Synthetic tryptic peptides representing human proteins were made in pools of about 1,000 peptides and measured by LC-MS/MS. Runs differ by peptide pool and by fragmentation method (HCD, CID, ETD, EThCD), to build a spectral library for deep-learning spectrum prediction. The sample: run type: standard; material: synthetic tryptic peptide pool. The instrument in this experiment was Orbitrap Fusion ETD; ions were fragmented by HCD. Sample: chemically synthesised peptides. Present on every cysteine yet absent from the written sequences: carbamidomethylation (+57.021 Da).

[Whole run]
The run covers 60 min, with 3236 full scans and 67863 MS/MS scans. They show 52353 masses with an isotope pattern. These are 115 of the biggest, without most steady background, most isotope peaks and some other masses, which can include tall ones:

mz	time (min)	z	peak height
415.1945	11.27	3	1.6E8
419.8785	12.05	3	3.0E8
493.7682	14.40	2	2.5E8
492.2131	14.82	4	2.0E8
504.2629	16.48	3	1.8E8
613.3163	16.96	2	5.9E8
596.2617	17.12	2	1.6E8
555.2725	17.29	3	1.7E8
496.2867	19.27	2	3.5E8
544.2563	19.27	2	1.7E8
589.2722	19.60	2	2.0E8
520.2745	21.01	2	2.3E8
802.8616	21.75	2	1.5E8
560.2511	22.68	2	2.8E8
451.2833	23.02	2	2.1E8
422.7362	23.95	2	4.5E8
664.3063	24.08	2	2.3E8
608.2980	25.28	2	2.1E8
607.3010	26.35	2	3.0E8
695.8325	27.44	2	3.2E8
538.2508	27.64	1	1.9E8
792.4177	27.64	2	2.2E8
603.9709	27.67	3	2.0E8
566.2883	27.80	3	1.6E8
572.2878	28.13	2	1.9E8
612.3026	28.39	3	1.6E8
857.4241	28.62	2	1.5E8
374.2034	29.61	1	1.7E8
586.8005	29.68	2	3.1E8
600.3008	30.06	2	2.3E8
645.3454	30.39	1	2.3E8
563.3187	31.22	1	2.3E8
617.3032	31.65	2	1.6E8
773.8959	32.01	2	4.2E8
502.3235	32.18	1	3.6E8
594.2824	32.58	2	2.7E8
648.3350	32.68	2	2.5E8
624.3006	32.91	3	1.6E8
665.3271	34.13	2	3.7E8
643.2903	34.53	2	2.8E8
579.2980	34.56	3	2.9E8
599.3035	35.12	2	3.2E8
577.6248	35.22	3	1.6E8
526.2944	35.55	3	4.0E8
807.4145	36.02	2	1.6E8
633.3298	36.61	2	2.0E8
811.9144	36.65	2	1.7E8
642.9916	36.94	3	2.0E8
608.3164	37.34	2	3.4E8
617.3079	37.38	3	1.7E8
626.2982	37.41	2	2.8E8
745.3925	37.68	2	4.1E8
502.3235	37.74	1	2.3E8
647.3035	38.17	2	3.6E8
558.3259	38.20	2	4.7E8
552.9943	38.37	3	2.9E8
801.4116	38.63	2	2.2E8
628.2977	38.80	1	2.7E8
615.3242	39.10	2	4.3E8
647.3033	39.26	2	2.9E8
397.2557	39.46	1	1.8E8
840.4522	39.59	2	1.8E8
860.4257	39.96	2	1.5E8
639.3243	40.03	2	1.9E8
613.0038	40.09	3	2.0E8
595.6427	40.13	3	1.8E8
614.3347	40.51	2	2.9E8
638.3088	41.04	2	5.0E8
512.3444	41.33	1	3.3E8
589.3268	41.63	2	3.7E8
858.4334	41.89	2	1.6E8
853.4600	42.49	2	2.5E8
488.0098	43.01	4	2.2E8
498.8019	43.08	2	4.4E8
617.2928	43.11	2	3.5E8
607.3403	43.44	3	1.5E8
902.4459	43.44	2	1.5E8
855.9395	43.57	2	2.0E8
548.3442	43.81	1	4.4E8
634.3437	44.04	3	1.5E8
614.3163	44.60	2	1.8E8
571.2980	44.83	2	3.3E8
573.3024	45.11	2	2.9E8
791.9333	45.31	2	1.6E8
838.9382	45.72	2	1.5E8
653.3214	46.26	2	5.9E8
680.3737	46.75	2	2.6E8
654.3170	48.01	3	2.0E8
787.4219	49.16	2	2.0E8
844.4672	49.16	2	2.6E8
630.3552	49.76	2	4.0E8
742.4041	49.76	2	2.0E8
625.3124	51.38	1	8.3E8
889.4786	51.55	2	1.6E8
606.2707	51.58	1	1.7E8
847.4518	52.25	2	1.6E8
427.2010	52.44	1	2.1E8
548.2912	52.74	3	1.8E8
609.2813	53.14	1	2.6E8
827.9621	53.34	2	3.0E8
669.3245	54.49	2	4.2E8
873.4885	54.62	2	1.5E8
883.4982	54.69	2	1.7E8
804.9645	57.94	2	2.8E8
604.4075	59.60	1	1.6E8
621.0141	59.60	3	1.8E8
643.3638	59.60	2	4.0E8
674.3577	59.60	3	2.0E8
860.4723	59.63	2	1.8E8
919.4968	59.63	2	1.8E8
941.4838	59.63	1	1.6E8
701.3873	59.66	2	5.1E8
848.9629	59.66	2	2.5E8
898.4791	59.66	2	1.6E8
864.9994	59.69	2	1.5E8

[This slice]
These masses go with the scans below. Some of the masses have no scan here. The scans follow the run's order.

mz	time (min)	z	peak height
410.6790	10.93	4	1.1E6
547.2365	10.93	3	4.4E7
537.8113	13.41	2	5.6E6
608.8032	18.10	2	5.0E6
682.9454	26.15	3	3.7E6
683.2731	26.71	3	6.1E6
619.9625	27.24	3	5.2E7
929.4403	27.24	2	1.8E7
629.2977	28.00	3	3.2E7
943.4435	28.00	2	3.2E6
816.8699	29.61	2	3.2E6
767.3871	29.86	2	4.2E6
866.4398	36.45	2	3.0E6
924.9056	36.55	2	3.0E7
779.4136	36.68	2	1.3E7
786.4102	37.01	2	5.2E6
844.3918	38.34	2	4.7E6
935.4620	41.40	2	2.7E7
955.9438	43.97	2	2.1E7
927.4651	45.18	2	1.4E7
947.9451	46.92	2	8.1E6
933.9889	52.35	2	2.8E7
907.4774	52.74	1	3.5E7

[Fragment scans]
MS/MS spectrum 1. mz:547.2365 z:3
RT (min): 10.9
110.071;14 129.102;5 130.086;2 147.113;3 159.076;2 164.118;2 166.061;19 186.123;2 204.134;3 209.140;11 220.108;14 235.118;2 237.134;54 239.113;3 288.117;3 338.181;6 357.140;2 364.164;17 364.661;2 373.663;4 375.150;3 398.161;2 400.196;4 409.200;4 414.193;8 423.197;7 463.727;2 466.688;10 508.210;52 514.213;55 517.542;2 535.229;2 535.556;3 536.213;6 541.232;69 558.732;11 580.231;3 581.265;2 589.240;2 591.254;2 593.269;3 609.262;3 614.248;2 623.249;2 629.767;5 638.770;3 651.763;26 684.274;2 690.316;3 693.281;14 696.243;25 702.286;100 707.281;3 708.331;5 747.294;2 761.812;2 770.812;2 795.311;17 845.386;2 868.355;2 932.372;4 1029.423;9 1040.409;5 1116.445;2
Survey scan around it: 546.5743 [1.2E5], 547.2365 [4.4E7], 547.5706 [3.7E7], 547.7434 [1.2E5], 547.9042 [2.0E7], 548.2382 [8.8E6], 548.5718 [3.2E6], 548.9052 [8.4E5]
Ions assigned:
* 110.07 = immonium H
* 129.10 = y1-H2O
* 130.09 = y1-NH3
* 147.11 = y1
* 159.08 = int TG
* 186.12 = y2-H2O
* 204.13 = y2
* 209.14 = a2
* 235.12 = int PH
* 237.13 = b2
* 239.11 = int HT
* 288.12 = int TGE
* 338.18 = b3
* 364.16 = y3
* 375.15 = int TGES
* 398.16 = y7^2
* 414.19 = b8-H2O^2
* 423.20 = b8^2
* 463.73 = b9-H2O^2
* 466.69 = y8^2
* 514.21 = y14^3
* 536.21 = y5
* 541.23 = precursor-H2O^3
* 558.73 = y10^2
* 593.27 = b6-H2O
* 614.25 = y11-H2O^2
* 623.25 = y11^2
* 629.77 = b12-H2O^2
* 638.77 = b12^2
* 651.76 = y12^2
* 690.32 = b7-H2O
* 693.28 = y13-H2O^2
* 696.24 = y6
* 702.29 = y13^2
* 708.33 = b7
* 747.29 = b14^2
* 761.81 = y14-H2O^2
* 770.81 = y14^2
* 795.31 = y7
* 845.39 = b8
* 932.37 = y8
* 1029.42 = y9
* 1116.45 = y10
Proposed sequence: VHTGESPHVCGDCGK - 0.99

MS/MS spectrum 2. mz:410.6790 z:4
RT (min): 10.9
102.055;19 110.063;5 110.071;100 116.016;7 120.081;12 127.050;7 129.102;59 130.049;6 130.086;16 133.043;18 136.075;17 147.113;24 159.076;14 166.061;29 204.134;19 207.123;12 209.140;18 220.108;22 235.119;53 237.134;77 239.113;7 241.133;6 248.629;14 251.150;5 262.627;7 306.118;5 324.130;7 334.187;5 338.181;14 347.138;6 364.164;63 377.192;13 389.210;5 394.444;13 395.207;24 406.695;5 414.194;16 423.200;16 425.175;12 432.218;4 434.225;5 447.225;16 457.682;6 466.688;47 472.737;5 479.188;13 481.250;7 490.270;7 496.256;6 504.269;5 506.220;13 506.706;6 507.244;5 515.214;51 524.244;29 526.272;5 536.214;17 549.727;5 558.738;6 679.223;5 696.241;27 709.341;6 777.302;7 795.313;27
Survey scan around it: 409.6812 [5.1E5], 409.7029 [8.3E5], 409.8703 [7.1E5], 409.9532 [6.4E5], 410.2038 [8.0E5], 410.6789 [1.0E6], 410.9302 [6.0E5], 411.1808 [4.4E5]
Same neutral mass as scan 1, in a different charge state and at about the same time. The peaks in common include that scan's y1, y2, y3, y5, y6, y7, y8^2 and y10^2.
Ions assigned:
* 102.06 = immonium E
* 110.06 = b2-H2O^2
* 110.07 = immonium H
* 129.10 = y1-H2O
* 130.09 = y1-NH3
* 133.04 = immonium C(cam)
* 147.11 = y1
* 159.08 = int TG
* 204.13 = y2
* 207.12 = int PH-CO
* 209.14 = a2
* 235.12 = int PH
* 237.13 = b2
* 239.11 = int HT
* 262.63 = b5^2
* 334.19 = int PHV
* 338.18 = b3
* 347.14 = y3-NH3
* 364.16 = y3
* 377.19 = b4-H2O
* 395.21 = b4
* 414.19 = b8-H2O^2
* 423.20 = b8^2
* 425.18 = int HTGE
* 457.68 = y8-H2O^2
* 466.69 = y8^2
* 472.74 = b9^2
* 479.19 = y4
* 496.26 = a5
* 506.71 = y9-NH3^2
* 515.21 = y9^2
* 524.24 = b5
* 536.21 = y5
* 549.73 = y10-H2O^2
* 558.74 = y10^2
* 679.22 = y6-NH3
* 696.24 = y6
* 777.30 = y7-H2O
* 795.31 = y7
Proposed sequence: VHTGESPHVCGDCGK - 0.99

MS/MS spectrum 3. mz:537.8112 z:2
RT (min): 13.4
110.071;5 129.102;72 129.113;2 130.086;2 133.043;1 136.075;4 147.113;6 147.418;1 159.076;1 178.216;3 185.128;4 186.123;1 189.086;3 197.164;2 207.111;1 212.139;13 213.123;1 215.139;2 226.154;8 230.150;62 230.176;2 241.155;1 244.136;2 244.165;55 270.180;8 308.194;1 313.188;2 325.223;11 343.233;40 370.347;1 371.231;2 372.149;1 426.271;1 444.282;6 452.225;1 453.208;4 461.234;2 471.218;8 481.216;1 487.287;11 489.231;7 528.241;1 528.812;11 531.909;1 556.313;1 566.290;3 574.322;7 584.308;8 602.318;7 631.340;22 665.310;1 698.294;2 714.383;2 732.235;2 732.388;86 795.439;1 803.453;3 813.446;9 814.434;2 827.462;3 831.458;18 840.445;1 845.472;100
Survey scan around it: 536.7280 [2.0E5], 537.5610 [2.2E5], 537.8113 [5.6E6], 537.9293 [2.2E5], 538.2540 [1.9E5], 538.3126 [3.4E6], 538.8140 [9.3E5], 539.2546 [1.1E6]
Ions assigned:
* 129.10 = y1-H2O
* 130.09 = y1-NH3
* 147.11 = y1
* 159.08 = int TG
* 212.14 = b2-H2O
* 213.12 = b2-NH3
* 215.14 = int IT
* 226.15 = y2-H2O
* 230.15 = b2
* 244.17 = y2
* 325.22 = b3-H2O
* 343.23 = b3
* 426.27 = b4-H2O
* 444.28 = b4
* 487.29 = y10^2
* 556.31 = y6-H2O
* 574.32 = y6
* 631.34 = y7
* 714.38 = b8-H2O
* 732.39 = b8
* 803.45 = a9
* 813.45 = b9-H2O
* 814.43 = b9-NH3
* 827.46 = y9-H2O
* 831.46 = b9
* 845.47 = y9
Proposed sequence: TKITGGSSVPK - 0.99

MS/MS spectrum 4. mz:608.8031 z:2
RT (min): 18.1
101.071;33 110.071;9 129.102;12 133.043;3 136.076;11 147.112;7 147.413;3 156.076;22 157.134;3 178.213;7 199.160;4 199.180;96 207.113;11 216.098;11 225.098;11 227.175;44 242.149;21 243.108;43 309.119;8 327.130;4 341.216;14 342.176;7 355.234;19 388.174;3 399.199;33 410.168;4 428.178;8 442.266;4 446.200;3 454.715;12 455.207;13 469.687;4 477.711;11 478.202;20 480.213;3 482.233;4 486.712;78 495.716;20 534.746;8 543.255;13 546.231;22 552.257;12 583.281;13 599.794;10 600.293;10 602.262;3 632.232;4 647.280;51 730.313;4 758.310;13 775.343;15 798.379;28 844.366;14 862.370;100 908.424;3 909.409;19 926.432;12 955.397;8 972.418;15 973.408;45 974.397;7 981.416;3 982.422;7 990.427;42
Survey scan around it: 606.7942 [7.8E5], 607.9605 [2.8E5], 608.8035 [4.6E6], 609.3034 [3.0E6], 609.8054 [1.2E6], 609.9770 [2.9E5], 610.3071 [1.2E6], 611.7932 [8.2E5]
Ions assigned:
* 101.07 = immonium Q
* 110.07 = immonium H
* 156.08 = y1
* 199.18 = a2
* 216.10 = int QS
* 225.10 = y2-H2O
* 227.18 = b2
* 242.15 = int LQ
* 243.11 = y2
* 342.18 = y3
* 355.23 = b3
* 388.17 = y7^2
* 399.20 = y4
* 442.27 = b4
* 482.23 = y5-CH4SO
* 486.71 = y9-H2O^2
* 495.72 = y9^2
* 543.26 = y10-H2O^2
* 546.23 = y5
* 552.26 = y10^2
* 583.28 = y6-CH4SO
* 599.79 = precursor-H2O^2
* 600.29 = precursor-NH3^2
* 647.28 = y6
* 758.31 = y7-NH3
* 775.34 = y7
* 798.38 = y8-CH4SO
* 844.37 = y8-H2O
* 862.37 = y8
* 926.43 = y9-CH4SO
* 972.42 = y9-H2O
* 973.41 = y9-NH3
* 974.40 = y9-NH3 iso1
* 990.43 = y9
Proposed sequence: LLQSQTM(ox)GVSH - 0.99

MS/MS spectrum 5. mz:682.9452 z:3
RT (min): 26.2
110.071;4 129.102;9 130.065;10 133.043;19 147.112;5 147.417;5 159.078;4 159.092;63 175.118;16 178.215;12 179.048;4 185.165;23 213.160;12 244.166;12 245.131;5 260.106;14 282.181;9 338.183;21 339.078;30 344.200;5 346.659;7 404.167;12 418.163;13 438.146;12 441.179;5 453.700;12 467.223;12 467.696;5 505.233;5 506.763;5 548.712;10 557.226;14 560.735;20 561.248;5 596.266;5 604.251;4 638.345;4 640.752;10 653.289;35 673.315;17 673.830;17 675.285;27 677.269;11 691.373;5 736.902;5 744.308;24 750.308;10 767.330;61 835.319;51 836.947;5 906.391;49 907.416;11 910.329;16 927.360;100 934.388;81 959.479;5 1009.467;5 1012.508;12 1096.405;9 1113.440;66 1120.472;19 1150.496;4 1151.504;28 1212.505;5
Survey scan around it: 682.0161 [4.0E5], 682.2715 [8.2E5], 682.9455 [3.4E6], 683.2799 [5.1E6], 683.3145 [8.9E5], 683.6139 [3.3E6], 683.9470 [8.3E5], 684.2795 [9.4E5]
Ions assigned:
* 133.04 = immonium C(cam)
* 159.09 = immonium W
* 175.12 = y1
* 260.11 = int CV
* 338.18 = y2
* 404.17 = b3
* 418.16 = b7^2
* 467.22 = y3
* 467.70 = b8^2
* 548.71 = y8-NH3^2
* 557.23 = y8^2
* 560.74 = b9^2
* 596.27 = y4
* 604.25 = b5
* 640.75 = b10^2
* 653.29 = y5
* 675.29 = b6
* 677.27 = precursor-NH3^3
* 750.31 = y6-NH3
* 767.33 = y6
* 835.32 = b7
* 906.39 = a8
* 910.33 = y7-NH3
* 927.36 = y7
* 934.39 = b8
* 1096.41 = y8-NH3
* 1113.44 = y8
* 1120.47 = b9
* 1212.51 = y9
Proposed sequence: SCREAACVWCNGEEYR - 0.99

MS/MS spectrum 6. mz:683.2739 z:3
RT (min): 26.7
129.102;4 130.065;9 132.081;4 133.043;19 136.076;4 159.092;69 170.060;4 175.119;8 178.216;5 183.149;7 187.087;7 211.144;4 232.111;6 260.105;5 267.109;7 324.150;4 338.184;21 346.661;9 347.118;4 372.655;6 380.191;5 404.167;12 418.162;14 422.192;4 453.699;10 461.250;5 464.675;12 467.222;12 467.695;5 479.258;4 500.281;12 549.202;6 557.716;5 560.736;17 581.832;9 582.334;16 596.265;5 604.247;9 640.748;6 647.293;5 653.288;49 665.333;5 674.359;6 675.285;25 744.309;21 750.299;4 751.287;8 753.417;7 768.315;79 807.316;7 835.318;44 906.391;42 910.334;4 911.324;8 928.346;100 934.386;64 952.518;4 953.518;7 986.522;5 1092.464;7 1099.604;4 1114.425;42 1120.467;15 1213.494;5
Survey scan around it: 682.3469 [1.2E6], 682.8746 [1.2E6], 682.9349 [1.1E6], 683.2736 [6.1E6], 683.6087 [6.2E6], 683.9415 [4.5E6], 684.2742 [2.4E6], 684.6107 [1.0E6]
Against scan 5, the neutral mass is about 0.99 Da heavier. The peaks in common include scan 5's b9, b9^2, b10^2, y1, y2, y3, y4 and y5. Moved by the same mass, divided by the ion's charge: scan 5's y6 to 768.32, y7 to 928.35, y8 to 1114.43, y8^2 to 557.72, y9 to 1213.49.
Ions assigned:
* 133.04 = immonium C(cam)
* 136.08 = immonium Y
* 159.09 = immonium W
* 175.12 = y1
* 232.11 = int CV-CO
* 260.11 = int CV
* 267.11 = b4^2
* 338.18 = y2
* 347.12 = int WC
* 404.17 = b3
* 418.16 = b7^2
* 464.68 = y7^2
* 467.22 = y3
* 467.70 = b8^2
* 549.20 = y8-NH3^2
* 557.72 = y8^2
* 560.74 = b9^2
* 596.27 = y4
* 604.25 = b5
* 640.75 = b10^2
* 647.29 = a6
* 653.29 = y5
* 675.29 = b6
* 750.30 = y6-H2O
* 751.29 = y6-NH3
* 768.32 = y6
* 807.32 = a7
* 835.32 = b7
* 906.39 = a8
* 910.33 = y7-H2O
* 911.32 = y7-NH3
* 928.35 = y7
* 934.39 = b8
* 1092.46 = a9
* 1114.43 = y8
* 1120.47 = b9
* 1213.49 = y9
Proposed sequence: SCREAACVWCN(deam)GEEYR - 0.99

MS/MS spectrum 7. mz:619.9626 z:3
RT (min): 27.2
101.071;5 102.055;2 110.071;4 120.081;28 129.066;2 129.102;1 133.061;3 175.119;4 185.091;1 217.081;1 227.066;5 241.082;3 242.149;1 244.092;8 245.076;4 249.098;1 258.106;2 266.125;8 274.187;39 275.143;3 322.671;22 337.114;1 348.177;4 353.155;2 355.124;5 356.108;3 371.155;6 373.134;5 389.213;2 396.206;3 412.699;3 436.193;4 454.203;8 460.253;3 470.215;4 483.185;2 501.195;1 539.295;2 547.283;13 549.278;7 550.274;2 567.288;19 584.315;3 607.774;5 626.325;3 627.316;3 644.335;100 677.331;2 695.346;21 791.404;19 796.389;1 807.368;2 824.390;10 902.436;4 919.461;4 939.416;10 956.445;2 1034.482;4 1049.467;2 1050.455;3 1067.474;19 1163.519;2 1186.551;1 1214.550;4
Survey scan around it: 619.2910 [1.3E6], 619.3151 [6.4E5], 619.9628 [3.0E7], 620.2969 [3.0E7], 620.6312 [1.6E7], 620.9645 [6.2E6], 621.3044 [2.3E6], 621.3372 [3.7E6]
Ions assigned:
* 101.07 = immonium Q
* 102.06 = immonium E
* 110.07 = immonium H
* 120.08 = immonium F
* 175.12 = y1
* 185.09 = int PS
* 217.08 = int ED-CO
* 227.07 = int ED-H2O
* 242.15 = int LQ
* 244.09 = int DQ
* 245.08 = int ED
* 249.10 = b2-NH3
* 258.11 = int QE
* 266.13 = b2
* 274.19 = y2
* 275.14 = b5-H2O^2
* 322.67 = y6^2
* 348.18 = b6^2
* 353.16 = b3
* 355.12 = int QED-H2O
* 371.16 = int PSAD
* 373.13 = int QED
* 389.21 = y3
* 396.21 = y7^2
* 412.70 = b7^2
* 436.19 = b4-H2O
* 454.20 = b4
* 460.25 = y4
* 470.22 = b8^2
* 501.20 = int QEDQ
* 539.30 = a5
* 547.28 = y5
* 549.28 = b5-H2O
* 550.27 = b5-H2O iso1
* 567.29 = b5
* 607.77 = b10^2
* 626.33 = y6-H2O
* 644.34 = y6
* 677.33 = b6-H2O
* 695.35 = b6
* 791.40 = y7
* 796.39 = a7
* 807.37 = b7-NH3
* 824.39 = b7
* 902.44 = y8-NH3
* 919.46 = y8
* 939.42 = b8
* 1034.48 = y9
* 1049.47 = b9-H2O
* 1050.46 = b9-NH3
* 1067.47 = b9
* 1186.55 = a10
* 1214.55 = b10
Proposed sequence: HQSTLQEDQFPSADVR - 0.99

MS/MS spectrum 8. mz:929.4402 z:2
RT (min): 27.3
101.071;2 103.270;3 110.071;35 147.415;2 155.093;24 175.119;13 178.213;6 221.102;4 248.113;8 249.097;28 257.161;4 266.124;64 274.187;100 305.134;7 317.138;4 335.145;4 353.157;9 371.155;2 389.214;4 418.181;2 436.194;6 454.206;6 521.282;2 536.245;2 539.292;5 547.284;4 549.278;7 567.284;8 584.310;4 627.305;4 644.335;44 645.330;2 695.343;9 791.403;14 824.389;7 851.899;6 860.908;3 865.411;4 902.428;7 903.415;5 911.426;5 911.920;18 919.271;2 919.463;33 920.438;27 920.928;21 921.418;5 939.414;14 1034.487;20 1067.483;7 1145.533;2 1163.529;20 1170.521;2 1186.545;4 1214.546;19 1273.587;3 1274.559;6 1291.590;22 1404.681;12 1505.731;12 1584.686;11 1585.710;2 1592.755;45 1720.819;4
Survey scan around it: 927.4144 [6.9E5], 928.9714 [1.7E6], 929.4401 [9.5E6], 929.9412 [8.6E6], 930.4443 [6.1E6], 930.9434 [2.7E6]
The same neutral mass as scan 7, in a different charge state and at about the same time. Shared peaks include that scan's y1, y2, y3, y5, y6, y7, y8 and y9.
Ions assigned:
* 101.07 = immonium Q
* 110.07 = immonium H
* 175.12 = y1
* 248.11 = b2-H2O
* 249.10 = b2-NH3
* 257.16 = y2-NH3
* 266.12 = b2
* 274.19 = y2
* 335.15 = b3-H2O
* 353.16 = b3
* 371.16 = int PSAD
* 389.21 = y3
* 436.19 = b4-H2O
* 454.21 = b4
* 539.29 = a5
* 547.28 = y5
* 549.28 = b5-H2O
* 567.28 = b5
* 627.31 = y6-NH3
* 644.34 = y6
* 645.33 = y6 iso1
* 695.34 = b6
* 791.40 = y7
* 824.39 = b7
* 851.90 = y15-H2O^2
* 860.91 = y15^2
* 902.43 = y8-NH3
* 911.43 = a8
* 919.46 = y8
* 920.44 = precursor-H2O^2
* 920.93 = precursor-NH3^2
* 921.42 = b8-H2O
* 939.41 = b8
* 1034.49 = y9
* 1067.48 = b9
* 1145.53 = y10-H2O
* 1163.53 = y10
* 1186.55 = a10
* 1214.55 = b10
* 1273.59 = y11-H2O
* 1274.56 = y11-NH3
* 1291.59 = y11
* 1404.68 = y12
* 1505.73 = y13
* 1584.69 = b14
* 1585.71 = b14 iso1
* 1592.76 = y14
* 1720.82 = y15
Proposed sequence: HQSTLQEDQFPSADVR - 0.99

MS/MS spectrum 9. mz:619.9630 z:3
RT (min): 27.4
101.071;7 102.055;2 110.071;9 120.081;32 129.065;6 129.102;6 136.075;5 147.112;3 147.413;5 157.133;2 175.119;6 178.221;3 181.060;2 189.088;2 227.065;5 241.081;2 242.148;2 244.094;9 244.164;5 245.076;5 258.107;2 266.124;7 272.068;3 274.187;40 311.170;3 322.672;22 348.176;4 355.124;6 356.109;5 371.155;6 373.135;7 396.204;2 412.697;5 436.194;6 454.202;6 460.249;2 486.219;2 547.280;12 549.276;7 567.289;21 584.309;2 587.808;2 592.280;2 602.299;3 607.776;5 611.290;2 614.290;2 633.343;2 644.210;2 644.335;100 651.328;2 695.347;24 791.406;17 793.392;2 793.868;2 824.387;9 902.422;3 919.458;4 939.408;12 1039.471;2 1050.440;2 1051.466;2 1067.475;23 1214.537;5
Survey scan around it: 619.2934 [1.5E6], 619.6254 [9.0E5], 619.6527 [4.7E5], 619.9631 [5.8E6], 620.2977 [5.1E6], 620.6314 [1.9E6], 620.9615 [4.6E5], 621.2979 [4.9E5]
The same precursor as scan 7 and at about the same time. Shared peaks include scan 7's y2, y4, y5, y6, y6^2, y7, y7^2 and y8.
Ions assigned:
* 101.07 = immonium Q
* 102.06 = immonium E
* 110.07 = immonium H
* 120.08 = immonium F
* 175.12 = y1
* 189.09 = int ST
* 227.07 = int ED-H2O
* 242.15 = int LQ
* 244.09 = int DQ
* 245.08 = int ED
* 258.11 = int QE
* 266.12 = b2
* 274.19 = y2
* 322.67 = y6^2
* 348.18 = b6^2
* 355.12 = int QED-H2O
* 371.16 = int PSAD
* 373.14 = int QED
* 396.20 = y7^2
* 412.70 = b7^2
* 436.19 = b4-H2O
* 454.20 = b4
* 460.25 = y4
* 486.22 = int LQED
* 547.28 = y5
* 549.28 = b5-H2O
* 567.29 = b5
* 607.78 = b10^2
* 614.29 = precursor-NH3^3
* 644.34 = y6
* 695.35 = b6
* 791.41 = y7
* 824.39 = b7
* 902.42 = y8-NH3
* 919.46 = y8
* 939.41 = b8
* 1039.47 = a9
* 1050.44 = b9-NH3
* 1067.48 = b9
* 1214.54 = b10
Proposed sequence: HQSTLQEDQFPSADVR - 0.99

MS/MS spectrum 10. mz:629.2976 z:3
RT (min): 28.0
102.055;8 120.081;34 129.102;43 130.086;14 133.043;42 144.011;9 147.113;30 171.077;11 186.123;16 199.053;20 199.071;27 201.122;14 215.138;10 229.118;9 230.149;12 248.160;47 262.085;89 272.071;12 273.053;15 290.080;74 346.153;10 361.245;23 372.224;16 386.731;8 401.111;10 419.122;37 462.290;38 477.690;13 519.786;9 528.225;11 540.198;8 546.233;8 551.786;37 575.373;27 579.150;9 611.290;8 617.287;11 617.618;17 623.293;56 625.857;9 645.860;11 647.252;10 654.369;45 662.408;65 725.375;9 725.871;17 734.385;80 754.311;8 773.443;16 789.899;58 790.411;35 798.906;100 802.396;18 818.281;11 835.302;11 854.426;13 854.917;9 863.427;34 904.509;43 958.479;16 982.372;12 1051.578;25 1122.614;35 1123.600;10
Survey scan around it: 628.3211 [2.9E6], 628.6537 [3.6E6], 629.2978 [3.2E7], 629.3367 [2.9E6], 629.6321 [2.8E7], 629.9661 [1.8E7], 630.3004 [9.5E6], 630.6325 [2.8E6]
Ions assigned:
* 102.06 = immonium E
* 120.08 = immonium F
* 129.10 = y1-H2O
* 130.09 = y1-NH3
* 133.04 = a1
* 147.11 = y1
* 186.12 = int GK
* 201.12 = int SL
* 215.14 = int LT
* 230.15 = y2-H2O
* 248.16 = y2
* 262.09 = a2
* 272.07 = b2-H2O
* 290.08 = b2
* 346.15 = int CGK
* 361.25 = y3
* 386.73 = y7-H2O^2
* 401.11 = b3-H2O
* 419.12 = b3
* 462.29 = y4
* 540.20 = b9-NH3^2
* 575.37 = y5
* 579.15 = b4
* 623.29 = precursor-H2O^3
* 625.86 = y11^2
* 645.86 = y12-NH3^2
* 647.25 = b11-H2O^2
* 654.37 = y12^2
* 662.41 = y6
* 725.38 = y13-H2O^2
* 725.87 = y13-NH3^2
* 734.39 = y13^2
* 754.31 = b13-H2O^2
* 773.44 = y7-NH3
* 789.90 = y14-H2O^2
* 790.41 = y14-H2O^2 iso1
* 798.91 = y14^2
* 818.28 = b7-NH3
* 835.30 = b7
* 854.43 = y15-H2O^2
* 854.92 = y15-NH3^2
* 863.43 = y15^2
* 904.51 = y8
* 982.37 = b8
* 1051.58 = y9
* 1122.61 = y10
* 1123.60 = y10 iso1
Proposed sequence: CEECGKAFNQSLTLTK - 0.99

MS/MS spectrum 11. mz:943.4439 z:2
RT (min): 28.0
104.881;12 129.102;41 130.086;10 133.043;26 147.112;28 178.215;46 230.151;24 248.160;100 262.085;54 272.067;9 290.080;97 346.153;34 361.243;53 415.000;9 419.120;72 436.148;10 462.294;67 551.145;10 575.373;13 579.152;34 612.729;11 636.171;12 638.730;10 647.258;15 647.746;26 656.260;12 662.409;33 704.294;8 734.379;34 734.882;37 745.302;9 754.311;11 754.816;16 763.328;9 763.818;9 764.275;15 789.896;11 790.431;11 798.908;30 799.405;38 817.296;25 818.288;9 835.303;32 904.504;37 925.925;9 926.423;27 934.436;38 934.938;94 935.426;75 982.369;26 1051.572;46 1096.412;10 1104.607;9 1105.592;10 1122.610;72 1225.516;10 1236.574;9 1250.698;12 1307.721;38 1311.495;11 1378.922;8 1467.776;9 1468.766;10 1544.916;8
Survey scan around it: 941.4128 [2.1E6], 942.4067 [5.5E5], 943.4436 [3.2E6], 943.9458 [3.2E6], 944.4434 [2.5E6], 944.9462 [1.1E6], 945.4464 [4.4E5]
Same neutral mass as scan 10, in a different charge state and at about the same time. Shared peaks include that scan's y4, y5, y6, y8, y9, y10, y13^2 and y14^2.
Ions assigned:
* 129.10 = y1-H2O
* 130.09 = y1-NH3
* 133.04 = a1
* 147.11 = y1
* 230.15 = y2-H2O
* 248.16 = y2
* 262.09 = a2
* 272.07 = b2-H2O
* 290.08 = b2
* 346.15 = int CGK
* 361.24 = y3
* 419.12 = b3
* 462.29 = y4
* 575.37 = y5
* 579.15 = b4
* 612.73 = b10^2
* 636.17 = b5
* 647.26 = b11-H2O^2
* 647.75 = b11-NH3^2
* 656.26 = b11^2
* 662.41 = y6
* 704.29 = b12-NH3^2
* 734.38 = y13^2
* 734.88 = y13^2 iso1
* 754.31 = b13-H2O^2
* 754.82 = b13-NH3^2
* 763.33 = b13^2
* 763.82 = b13^2 iso1
* 764.28 = b6
* 789.90 = y14-H2O^2
* 798.91 = y14^2
* 799.41 = y14^2 iso1
* 817.30 = b7-H2O
* 818.29 = b7-NH3
* 835.30 = b7
* 904.50 = y8
* 934.44 = precursor-H2O^2
* 934.94 = precursor-NH3^2
* 935.43 = precursor-NH3^2 iso1
* 982.37 = b8
* 1051.57 = y9
* 1096.41 = b9
* 1104.61 = y10-H2O
* 1105.59 = y10-NH3
* 1122.61 = y10
* 1250.70 = y11
* 1307.72 = y12
* 1311.50 = b11
* 1467.78 = y13
* 1468.77 = y13 iso1
Proposed sequence: CEECGKAFNQSLTLTK - 0.99

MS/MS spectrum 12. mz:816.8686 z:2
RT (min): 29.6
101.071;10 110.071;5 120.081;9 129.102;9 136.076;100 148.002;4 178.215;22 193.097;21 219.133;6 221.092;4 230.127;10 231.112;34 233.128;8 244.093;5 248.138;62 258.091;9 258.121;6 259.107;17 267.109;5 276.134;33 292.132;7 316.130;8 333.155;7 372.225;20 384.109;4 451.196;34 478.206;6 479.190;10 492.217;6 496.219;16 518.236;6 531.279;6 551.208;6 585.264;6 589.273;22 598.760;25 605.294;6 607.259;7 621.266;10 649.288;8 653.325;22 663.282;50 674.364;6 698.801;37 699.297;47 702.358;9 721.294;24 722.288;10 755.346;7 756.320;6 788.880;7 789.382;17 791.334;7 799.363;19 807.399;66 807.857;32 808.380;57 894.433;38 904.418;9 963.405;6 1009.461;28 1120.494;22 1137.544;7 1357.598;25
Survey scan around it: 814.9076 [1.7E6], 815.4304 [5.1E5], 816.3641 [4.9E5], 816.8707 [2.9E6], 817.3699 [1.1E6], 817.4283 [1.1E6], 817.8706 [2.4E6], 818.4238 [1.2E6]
Ions assigned:
* 101.07 = a1
* 110.07 = immonium H
* 120.08 = immonium F
* 136.08 = immonium Y
* 193.10 = int GY-CO
* 219.13 = y2
* 221.09 = int GY
* 244.09 = int QD
* 248.14 = a2
* 258.12 = b2-H2O
* 259.11 = b2-NH3
* 267.11 = int HE
* 276.13 = b2
* 292.13 = int YQ
* 316.13 = b3-NH3
* 333.16 = b3
* 478.21 = b4-H2O
* 479.19 = b4-NH3
* 496.22 = b4
* 518.24 = int PGPHE
* 589.27 = int PGPHEA
* 598.76 = b11-H2O^2
* 607.26 = b5-NH3
* 653.33 = y6
* 663.28 = b12-H2O^2
* 698.80 = b13-H2O^2
* 699.30 = b13-NH3^2
* 721.29 = b6-H2O
* 722.29 = b6-H2O iso1
* 755.35 = b14-H2O^2
* 789.38 = y8-H2O
* 807.40 = y8
* 807.86 = precursor-H2O^2
* 894.43 = y9
* 1009.46 = y10
* 1120.49 = y11-NH3
* 1357.60 = y13
Proposed sequence: QFGYQDSPGPHEALS - 0.99

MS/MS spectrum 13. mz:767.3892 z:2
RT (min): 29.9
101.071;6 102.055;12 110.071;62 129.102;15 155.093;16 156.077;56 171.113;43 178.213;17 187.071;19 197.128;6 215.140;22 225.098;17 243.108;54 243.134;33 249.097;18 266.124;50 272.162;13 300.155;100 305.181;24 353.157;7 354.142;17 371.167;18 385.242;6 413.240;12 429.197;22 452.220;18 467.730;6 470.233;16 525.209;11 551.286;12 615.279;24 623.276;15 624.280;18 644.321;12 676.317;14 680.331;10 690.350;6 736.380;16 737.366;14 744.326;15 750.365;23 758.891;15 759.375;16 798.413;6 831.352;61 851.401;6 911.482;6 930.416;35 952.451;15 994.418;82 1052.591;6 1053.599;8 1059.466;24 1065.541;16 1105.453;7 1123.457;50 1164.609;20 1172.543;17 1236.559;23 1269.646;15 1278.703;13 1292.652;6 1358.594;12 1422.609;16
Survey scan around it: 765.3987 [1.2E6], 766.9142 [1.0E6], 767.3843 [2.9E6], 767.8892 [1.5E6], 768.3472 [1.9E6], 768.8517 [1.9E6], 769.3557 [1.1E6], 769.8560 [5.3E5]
Ions assigned:
* 101.07 = immonium Q
* 102.06 = immonium E
* 110.07 = immonium H
* 156.08 = y1
* 225.10 = y2-H2O
* 243.11 = y2
* 249.10 = b2-NH3
* 266.12 = b2
* 353.16 = y3-H2O
* 354.14 = y3-NH3
* 371.17 = y3
* 452.22 = y4-H2O
* 470.23 = y4
* 623.28 = b5
* 690.35 = y12-NH3^2
* 798.41 = y7
* 911.48 = y8
Proposed sequence: HQEEVINTLVQSH - 0.99

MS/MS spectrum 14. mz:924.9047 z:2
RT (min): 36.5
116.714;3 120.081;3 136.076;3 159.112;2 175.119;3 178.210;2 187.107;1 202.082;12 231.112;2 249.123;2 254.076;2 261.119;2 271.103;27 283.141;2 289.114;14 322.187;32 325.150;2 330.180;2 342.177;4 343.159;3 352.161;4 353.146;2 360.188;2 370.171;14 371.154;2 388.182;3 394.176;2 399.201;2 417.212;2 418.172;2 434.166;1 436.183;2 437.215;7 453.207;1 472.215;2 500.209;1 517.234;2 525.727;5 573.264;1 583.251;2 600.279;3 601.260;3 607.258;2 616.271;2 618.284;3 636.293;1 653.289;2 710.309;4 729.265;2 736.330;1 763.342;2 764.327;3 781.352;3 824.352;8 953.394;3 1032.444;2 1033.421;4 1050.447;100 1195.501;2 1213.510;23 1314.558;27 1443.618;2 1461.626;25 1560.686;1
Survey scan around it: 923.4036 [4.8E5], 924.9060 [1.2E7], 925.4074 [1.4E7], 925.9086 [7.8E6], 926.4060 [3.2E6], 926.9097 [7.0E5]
Ions assigned:
* 120.08 = immonium F
* 136.08 = immonium Y
* 159.11 = int SV-CO
* 175.12 = y1
* 187.11 = int SV
* 202.08 = b2
* 231.11 = int FT-H2O
* 249.12 = int FT
* 261.12 = a3
* 271.10 = b3-H2O
* 289.11 = b3
* 322.19 = y2
* 360.19 = a4
* 370.17 = b4-H2O
* 371.15 = b4-NH3
* 388.18 = b4
* 437.22 = y3
* 525.73 = y9^2
* 607.26 = y10^2
* 618.28 = b6-H2O
* 636.29 = b6
* 653.29 = y5
* 710.31 = y6
* 781.35 = b7-H2O
* 824.35 = y7
* 953.39 = y8
* 1032.44 = y9-H2O
* 1033.42 = y9-NH3
* 1050.45 = y9
* 1195.50 = y10-H2O
* 1213.51 = y10
* 1314.56 = y11
* 1443.62 = y12-H2O
* 1461.63 = y12
* 1560.69 = y13
Proposed sequence: SNSVFTYPENGTDDFR - 0.99

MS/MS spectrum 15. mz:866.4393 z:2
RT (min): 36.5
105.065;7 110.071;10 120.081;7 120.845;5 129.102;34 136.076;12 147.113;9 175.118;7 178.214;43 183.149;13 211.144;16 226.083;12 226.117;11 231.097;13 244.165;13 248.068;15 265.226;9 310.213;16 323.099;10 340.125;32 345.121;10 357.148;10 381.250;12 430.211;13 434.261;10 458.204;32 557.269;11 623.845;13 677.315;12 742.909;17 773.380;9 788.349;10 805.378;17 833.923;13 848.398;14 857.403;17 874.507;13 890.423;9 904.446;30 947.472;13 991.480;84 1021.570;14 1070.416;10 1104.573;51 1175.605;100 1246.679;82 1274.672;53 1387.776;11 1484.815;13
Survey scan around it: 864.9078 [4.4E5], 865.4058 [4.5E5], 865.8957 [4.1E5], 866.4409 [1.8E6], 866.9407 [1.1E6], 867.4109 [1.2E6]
Ions assigned:
* 175.12 = y1
* 183.15 = int PL-CO
* 211.14 = int PL
* 248.07 = b2
* 310.21 = int PLV
* 345.12 = b3
* 381.25 = int PLVA
* 430.21 = a4
* 458.20 = b4
* 557.27 = b5
* 677.32 = y6
* 742.91 = y14^2
* 788.35 = y7-NH3
* 805.38 = y7
* 904.45 = y8
* 991.48 = y9
* 1104.57 = y10
* 1175.61 = y11
* 1274.67 = y12
* 1387.78 = y13
* 1484.82 = y14
Proposed sequence: SCPLVALSVQNTAESR - 0.99

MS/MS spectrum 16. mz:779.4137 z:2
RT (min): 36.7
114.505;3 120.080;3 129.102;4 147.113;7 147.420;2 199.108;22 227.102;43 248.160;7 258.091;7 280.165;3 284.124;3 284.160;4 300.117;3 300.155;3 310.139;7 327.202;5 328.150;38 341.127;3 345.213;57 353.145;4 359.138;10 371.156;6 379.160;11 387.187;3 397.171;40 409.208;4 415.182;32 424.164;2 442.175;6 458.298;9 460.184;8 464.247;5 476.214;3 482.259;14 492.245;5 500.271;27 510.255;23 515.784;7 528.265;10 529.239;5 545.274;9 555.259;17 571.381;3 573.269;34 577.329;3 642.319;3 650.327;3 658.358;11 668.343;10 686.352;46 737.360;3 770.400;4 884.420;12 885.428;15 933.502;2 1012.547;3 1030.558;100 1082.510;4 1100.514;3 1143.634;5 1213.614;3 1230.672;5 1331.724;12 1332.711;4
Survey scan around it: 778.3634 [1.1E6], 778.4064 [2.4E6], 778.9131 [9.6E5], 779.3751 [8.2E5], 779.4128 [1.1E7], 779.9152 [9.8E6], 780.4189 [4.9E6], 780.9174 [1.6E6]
Ions assigned:
* 129.10 = y1-H2O
* 147.11 = y1
* 199.11 = a2
* 227.10 = b2
* 248.16 = y2
* 258.09 = int PC
* 300.16 = a3
* 310.14 = b3-H2O
* 327.20 = y3-H2O
* 328.15 = b3
* 341.13 = int PCT-H2O
* 345.21 = y3
* 359.14 = int PCT
* 387.19 = a4
* 397.17 = b4-H2O
* 415.18 = b4
* 458.30 = y4
* 460.18 = int PCTT
* 476.21 = int CTTL
* 500.27 = a5
* 510.26 = b5-H2O
* 515.78 = y9^2
* 528.27 = b5
* 571.38 = y5
* 573.27 = int PCTTL
* 686.35 = int PCTTLI
* 770.40 = precursor-H2O^2
* 933.50 = y8
* 1012.55 = y9-H2O
* 1030.56 = y9
* 1082.51 = b10-H2O
* 1143.63 = y10
* 1213.61 = b11
* 1230.67 = y11
* 1331.72 = y12
* 1332.71 = y12 iso1
Proposed sequence: PETSIPCTTLIPTK - 0.99

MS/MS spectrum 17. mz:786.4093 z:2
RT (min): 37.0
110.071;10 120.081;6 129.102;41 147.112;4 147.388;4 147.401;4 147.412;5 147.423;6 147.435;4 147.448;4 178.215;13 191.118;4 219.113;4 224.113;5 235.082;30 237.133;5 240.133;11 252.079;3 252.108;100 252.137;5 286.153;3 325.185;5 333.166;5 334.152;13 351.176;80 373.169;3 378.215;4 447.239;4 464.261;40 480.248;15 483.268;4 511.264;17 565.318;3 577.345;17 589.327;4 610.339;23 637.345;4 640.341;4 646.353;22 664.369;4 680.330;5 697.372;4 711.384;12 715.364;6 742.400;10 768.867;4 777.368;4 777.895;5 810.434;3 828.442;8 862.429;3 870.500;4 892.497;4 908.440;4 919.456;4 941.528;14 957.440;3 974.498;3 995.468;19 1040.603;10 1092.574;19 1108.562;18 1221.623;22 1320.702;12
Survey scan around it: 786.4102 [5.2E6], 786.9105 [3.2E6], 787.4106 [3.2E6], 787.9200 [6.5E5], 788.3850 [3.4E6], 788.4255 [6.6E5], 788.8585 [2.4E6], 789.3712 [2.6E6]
Ions assigned:
* 110.07 = immonium H
* 120.08 = immonium F
* 191.12 = int AF-CO
* 219.11 = int AF
* 224.11 = a2
* 235.08 = b2-NH3
* 237.13 = int HV
* 252.11 = b2
* 333.17 = b3-H2O
* 334.15 = b3-NH3
* 351.18 = b3
* 447.24 = b4-NH3
* 464.26 = b4
* 480.25 = y4
* 577.35 = b5
* 637.35 = b12-H2O^2
* 646.35 = b12^2
* 664.37 = b6
* 680.33 = y6
* 711.38 = b13-NH3^2
* 777.37 = y7-H2O
* 777.90 = precursor-NH3^2
* 892.50 = b8
* 908.44 = y8
* 995.47 = y9
* 1092.57 = b10
* 1108.56 = y10
* 1221.62 = y11
* 1320.70 = y12
Proposed sequence: NHVIISIDAEKAFD - 0.99

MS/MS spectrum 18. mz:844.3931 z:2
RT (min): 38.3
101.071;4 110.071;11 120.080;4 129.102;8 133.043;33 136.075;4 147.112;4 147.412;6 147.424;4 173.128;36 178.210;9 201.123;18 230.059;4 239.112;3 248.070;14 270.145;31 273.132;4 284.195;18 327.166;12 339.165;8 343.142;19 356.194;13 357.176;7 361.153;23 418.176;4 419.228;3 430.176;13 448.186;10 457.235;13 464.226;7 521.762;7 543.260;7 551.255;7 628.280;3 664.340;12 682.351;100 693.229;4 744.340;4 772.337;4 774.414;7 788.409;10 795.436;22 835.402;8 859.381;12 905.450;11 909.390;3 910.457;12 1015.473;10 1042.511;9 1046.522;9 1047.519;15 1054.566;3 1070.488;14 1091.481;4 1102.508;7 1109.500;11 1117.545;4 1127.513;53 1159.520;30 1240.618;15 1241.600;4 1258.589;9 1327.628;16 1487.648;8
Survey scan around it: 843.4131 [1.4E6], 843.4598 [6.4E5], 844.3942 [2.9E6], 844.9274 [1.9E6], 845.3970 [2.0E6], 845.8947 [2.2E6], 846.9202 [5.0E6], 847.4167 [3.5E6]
Ions assigned:
* 101.07 = immonium Q
* 110.07 = immonium H
* 133.04 = immonium C(cam)
* 173.13 = a2
* 201.12 = b2
* 230.06 = int CS-H2O
* 239.11 = int TH
* 248.07 = int CS
* 327.17 = int PQT
* 343.14 = b3-H2O
* 356.19 = y3
* 361.15 = b3
* 418.18 = int CSLG
* 430.18 = b4-H2O
* 448.19 = b4
* 457.24 = y4
* 464.23 = int PQTH
* 543.26 = b5-H2O
* 551.26 = int PQTHS
* 682.35 = y6
* 744.34 = y13^2
* 795.44 = y7
* 835.40 = precursor-H2O^2
* 910.46 = y8
* 1070.49 = y9
* 1109.50 = y10-H2O
* 1127.51 = y10
* 1240.62 = y11
* 1327.63 = y12
* 1487.65 = y13
Proposed sequence: SICSLGCDLPQTHSL - 0.99

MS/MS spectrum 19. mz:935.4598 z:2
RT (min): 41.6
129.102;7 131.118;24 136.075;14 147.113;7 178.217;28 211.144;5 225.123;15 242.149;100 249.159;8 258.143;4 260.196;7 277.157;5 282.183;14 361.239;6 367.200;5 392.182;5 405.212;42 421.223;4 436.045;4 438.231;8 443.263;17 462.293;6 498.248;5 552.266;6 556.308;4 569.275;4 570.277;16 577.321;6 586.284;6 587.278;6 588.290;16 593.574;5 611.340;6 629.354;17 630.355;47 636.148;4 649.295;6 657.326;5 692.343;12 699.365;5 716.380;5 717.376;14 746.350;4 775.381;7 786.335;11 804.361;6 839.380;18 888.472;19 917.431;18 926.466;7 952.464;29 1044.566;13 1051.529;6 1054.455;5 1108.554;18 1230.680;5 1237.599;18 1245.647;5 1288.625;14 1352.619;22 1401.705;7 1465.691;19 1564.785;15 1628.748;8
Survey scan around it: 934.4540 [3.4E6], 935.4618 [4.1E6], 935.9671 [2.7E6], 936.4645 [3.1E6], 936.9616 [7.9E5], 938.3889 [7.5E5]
Ions assigned:
* 129.10 = y1-H2O
* 136.08 = immonium Y
* 147.11 = y1
* 225.12 = b2-NH3
* 242.15 = b2
* 249.16 = int YL-CO
* 260.20 = y2
* 277.16 = int YL
* 361.24 = y3
* 392.18 = int YLD
* 405.21 = b3
* 462.29 = y4
* 577.32 = y5
* 692.34 = y6
* 775.38 = y7-CH4SO
* 839.38 = y7
* 888.47 = y8-CH4SO
* 926.47 = precursor-H2O^2
* 952.46 = y8
* 1044.57 = y10-CH4SO
* 1051.53 = y9
* 1108.55 = y10
* 1237.60 = y11
* 1288.63 = y12-CH4SO
* 1352.62 = y12
* 1401.71 = y13-CH4SO
* 1465.69 = y13
* 1564.79 = y14-CH4SO
* 1628.75 = y14
Proposed sequence: LQYLDEGVLM(ox)DDTTLK - 0.99

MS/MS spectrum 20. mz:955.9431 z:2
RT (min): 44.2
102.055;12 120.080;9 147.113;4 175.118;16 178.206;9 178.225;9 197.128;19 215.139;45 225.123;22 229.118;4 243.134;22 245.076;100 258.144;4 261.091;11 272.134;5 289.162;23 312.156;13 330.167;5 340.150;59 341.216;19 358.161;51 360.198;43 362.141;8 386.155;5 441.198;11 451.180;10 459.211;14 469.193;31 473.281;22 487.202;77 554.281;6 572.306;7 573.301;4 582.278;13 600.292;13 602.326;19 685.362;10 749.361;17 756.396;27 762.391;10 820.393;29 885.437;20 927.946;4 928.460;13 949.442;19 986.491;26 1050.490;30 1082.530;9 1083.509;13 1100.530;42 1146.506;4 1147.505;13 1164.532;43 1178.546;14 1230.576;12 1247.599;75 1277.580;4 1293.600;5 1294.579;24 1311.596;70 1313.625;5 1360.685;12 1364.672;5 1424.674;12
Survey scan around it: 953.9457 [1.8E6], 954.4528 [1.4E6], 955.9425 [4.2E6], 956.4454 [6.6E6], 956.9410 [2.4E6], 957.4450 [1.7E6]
Ions assigned:
* 102.06 = a1
* 120.08 = immonium F
* 175.12 = y1
* 215.14 = a2
* 225.12 = b2-H2O
* 229.12 = int ID
* 243.13 = b2
* 245.08 = int DE
* 272.13 = y2-NH3
* 289.16 = y2
* 330.17 = a3
* 340.15 = b3-H2O
* 358.16 = b3
* 360.20 = y3
* 459.21 = a4
* 469.19 = b4-H2O
* 473.28 = y4
* 487.20 = b4
* 582.28 = b5-H2O
* 600.29 = b5
* 602.33 = y5
* 685.36 = y6-CH4SO
* 749.36 = y6
* 756.40 = y7-CH4SO
* 820.39 = y7
* 885.44 = y8-CH4SO
* 949.44 = y8
* 986.49 = y9-CH4SO
* 1050.49 = y9
* 1100.53 = y10-CH4SO
* 1146.51 = y10-H2O
* 1147.51 = y10-NH3
* 1164.53 = y10
* 1247.60 = y11-CH4SO
* 1293.60 = y11-H2O
* 1294.58 = y11-NH3
* 1311.60 = y11
* 1360.69 = y12-CH4SO
* 1424.67 = y12
Proposed sequence: EIDEIFNTEAM(ox)ELANR - 0.99

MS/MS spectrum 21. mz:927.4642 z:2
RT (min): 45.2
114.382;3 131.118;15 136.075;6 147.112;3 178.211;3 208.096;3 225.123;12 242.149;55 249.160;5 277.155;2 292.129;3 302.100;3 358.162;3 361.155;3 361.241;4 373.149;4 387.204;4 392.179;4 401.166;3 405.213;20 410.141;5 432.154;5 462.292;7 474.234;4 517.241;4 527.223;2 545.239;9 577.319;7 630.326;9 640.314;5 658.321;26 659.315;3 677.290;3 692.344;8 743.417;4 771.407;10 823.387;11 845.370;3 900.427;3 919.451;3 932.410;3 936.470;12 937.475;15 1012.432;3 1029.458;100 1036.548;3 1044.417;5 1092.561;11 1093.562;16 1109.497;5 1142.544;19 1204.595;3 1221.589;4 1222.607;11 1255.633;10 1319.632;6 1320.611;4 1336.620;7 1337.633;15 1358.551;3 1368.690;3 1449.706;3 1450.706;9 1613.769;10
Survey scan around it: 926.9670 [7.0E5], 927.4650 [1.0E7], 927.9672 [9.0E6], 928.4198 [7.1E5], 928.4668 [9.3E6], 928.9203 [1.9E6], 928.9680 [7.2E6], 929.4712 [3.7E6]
Against scan 19, this peptide measures about 15.99 Da lighter. Recurring here: scan 19's b2, b3, y1, y3, y4, y5 and y6. Shifted by that mass: scan 19's y7 to 823.39, y8 to 936.47, y10 to 1092.56, y11 to 1221.59, y12 to 1336.62.
Ions assigned:
* 136.08 = immonium Y
* 147.11 = y1
* 225.12 = b2-NH3
* 242.15 = b2
* 302.10 = int DEG
* 358.16 = int LDE
* 361.24 = y3
* 387.20 = b3-H2O
* 392.18 = int YLD
* 401.17 = int DEGV
* 405.21 = b3
* 462.29 = y4
* 577.32 = y5
* 692.34 = y6
* 823.39 = y7
* 919.45 = y8-NH3
* 936.47 = y8
* 1092.56 = y10
* 1221.59 = y11
* 1336.62 = y12
* 1449.71 = y13
Proposed sequence: LQYLDEGVLMDDTTLK - 0.99

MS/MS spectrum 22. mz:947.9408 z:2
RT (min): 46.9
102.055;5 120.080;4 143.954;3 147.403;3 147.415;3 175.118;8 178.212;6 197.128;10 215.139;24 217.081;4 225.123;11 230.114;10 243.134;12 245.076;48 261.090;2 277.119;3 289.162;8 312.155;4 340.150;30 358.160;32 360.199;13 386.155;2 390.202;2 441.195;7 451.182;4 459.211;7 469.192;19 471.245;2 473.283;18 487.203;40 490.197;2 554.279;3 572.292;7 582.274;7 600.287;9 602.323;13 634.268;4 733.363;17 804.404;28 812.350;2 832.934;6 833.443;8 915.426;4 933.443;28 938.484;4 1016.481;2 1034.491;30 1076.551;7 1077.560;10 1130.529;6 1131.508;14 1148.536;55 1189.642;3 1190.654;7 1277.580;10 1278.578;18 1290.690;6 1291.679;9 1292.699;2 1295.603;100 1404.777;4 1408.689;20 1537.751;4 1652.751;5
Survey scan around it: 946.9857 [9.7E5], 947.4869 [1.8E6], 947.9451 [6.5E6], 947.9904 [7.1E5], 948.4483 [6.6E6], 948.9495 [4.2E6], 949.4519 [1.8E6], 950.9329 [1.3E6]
Relative to scan 20, this peptide measures about 16.00 Da lighter. Recurring here: that scan's b3, b4, b5, y1, y2, y3, y4 and y5. Moved by the same mass: scan 20's y6 to 733.36, y7 to 804.40, y8 to 933.44, y9 to 1034.49, y10 to 1148.54.
Ions assigned:
* 102.06 = a1
* 120.08 = immonium F
* 175.12 = y1
* 215.14 = a2
* 217.08 = int DE-CO
* 225.12 = b2-H2O
* 243.13 = b2
* 245.08 = int DE
* 261.09 = int ME
* 289.16 = y2
* 340.15 = b3-H2O
* 358.16 = b3
* 360.20 = y3
* 390.20 = int EIF
* 459.21 = a4
* 469.19 = b4-H2O
* 471.25 = int IDEI
* 473.28 = y4
* 487.20 = b4
* 572.29 = a5
* 582.27 = b5-H2O
* 600.29 = b5
* 602.32 = y5
* 733.36 = y6
* 804.40 = y7
* 915.43 = y8-H2O
* 933.44 = y8
* 1016.48 = y9-H2O
* 1034.49 = y9
* 1130.53 = y10-H2O
* 1131.51 = y10-NH3
* 1148.54 = y10
* 1278.58 = y11-NH3
* 1295.60 = y11
* 1408.69 = y12
* 1652.75 = y14
Proposed sequence: EIDEIFNTEAMELANR - 0.90

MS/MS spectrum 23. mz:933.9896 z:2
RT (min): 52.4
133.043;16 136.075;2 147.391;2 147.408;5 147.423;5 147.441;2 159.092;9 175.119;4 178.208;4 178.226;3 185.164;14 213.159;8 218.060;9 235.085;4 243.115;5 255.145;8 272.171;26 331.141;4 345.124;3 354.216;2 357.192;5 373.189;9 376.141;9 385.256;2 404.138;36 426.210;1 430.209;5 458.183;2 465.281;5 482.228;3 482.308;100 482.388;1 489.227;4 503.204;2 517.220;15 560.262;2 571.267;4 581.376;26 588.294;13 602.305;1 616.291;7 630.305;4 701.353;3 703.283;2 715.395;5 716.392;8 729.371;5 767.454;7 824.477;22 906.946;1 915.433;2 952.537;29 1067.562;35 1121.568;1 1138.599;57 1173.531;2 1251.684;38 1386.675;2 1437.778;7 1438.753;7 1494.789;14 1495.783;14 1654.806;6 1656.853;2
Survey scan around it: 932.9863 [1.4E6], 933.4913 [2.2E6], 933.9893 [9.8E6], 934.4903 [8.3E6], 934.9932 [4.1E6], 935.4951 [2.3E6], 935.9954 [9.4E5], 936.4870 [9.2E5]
Ions assigned:
* 133.04 = immonium C(cam)
* 159.09 = immonium W
* 175.12 = y1
* 185.16 = a2
* 213.16 = b2
* 218.06 = int CG
* 255.15 = y2-NH3
* 272.17 = y2
* 357.19 = int GWL
* 373.19 = b3
* 385.26 = y3
* 404.14 = int CGW
* 430.21 = b4
* 465.28 = y4-NH3
* 482.31 = y4
* 503.20 = int VCGW
* 517.22 = int CGWL
* 581.38 = y5
* 588.29 = a5
* 616.29 = b5
* 729.37 = b6
* 767.45 = y6
* 824.48 = y7
* 915.43 = b8
* 952.54 = y8
* 1067.56 = y9
* 1121.57 = y10-NH3
* 1138.60 = y10
* 1251.68 = y11
* 1437.78 = y12
* 1494.79 = y13
* 1495.78 = y13 iso1
* 1654.81 = y14
Proposed sequence: LVCGWLADQGWVPLPR - 0.99

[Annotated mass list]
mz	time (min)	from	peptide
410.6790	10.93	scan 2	VHTGESPHVCGDCGK
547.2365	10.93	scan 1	VHTGESPHVCGDCGK
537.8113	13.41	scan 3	TKITGGSSVPK
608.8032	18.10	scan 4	LLQSQTM(ox)GVSH
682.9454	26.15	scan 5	SCREAACVWCNGEEYR
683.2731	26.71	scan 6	SCREAACVWCN(deam)GEEYR
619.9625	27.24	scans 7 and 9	HQSTLQEDQFPSADVR
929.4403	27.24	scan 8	HQSTLQEDQFPSADVR
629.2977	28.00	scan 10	CEECGKAFNQSLTLTK
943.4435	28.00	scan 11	CEECGKAFNQSLTLTK
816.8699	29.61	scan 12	QFGYQDSPGPHEALS
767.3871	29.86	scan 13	HQEEVINTLVQSH
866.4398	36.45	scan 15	SCPLVALSVQNTAESR
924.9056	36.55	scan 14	SNSVFTYPENGTDDFR
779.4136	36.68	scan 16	PETSIPCTTLIPTK
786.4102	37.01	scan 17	NHVIISIDAEKAFD
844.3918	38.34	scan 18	SICSLGCDLPQTHSL
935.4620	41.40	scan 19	LQYLDEGVLM(ox)DDTTLK
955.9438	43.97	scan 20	EIDEIFNTEAM(ox)ELANR
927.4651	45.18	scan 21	LQYLDEGVLMDDTTLK
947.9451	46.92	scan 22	EIDEIFNTEAMELANR
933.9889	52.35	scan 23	LVCGWLADQGWVPLPR
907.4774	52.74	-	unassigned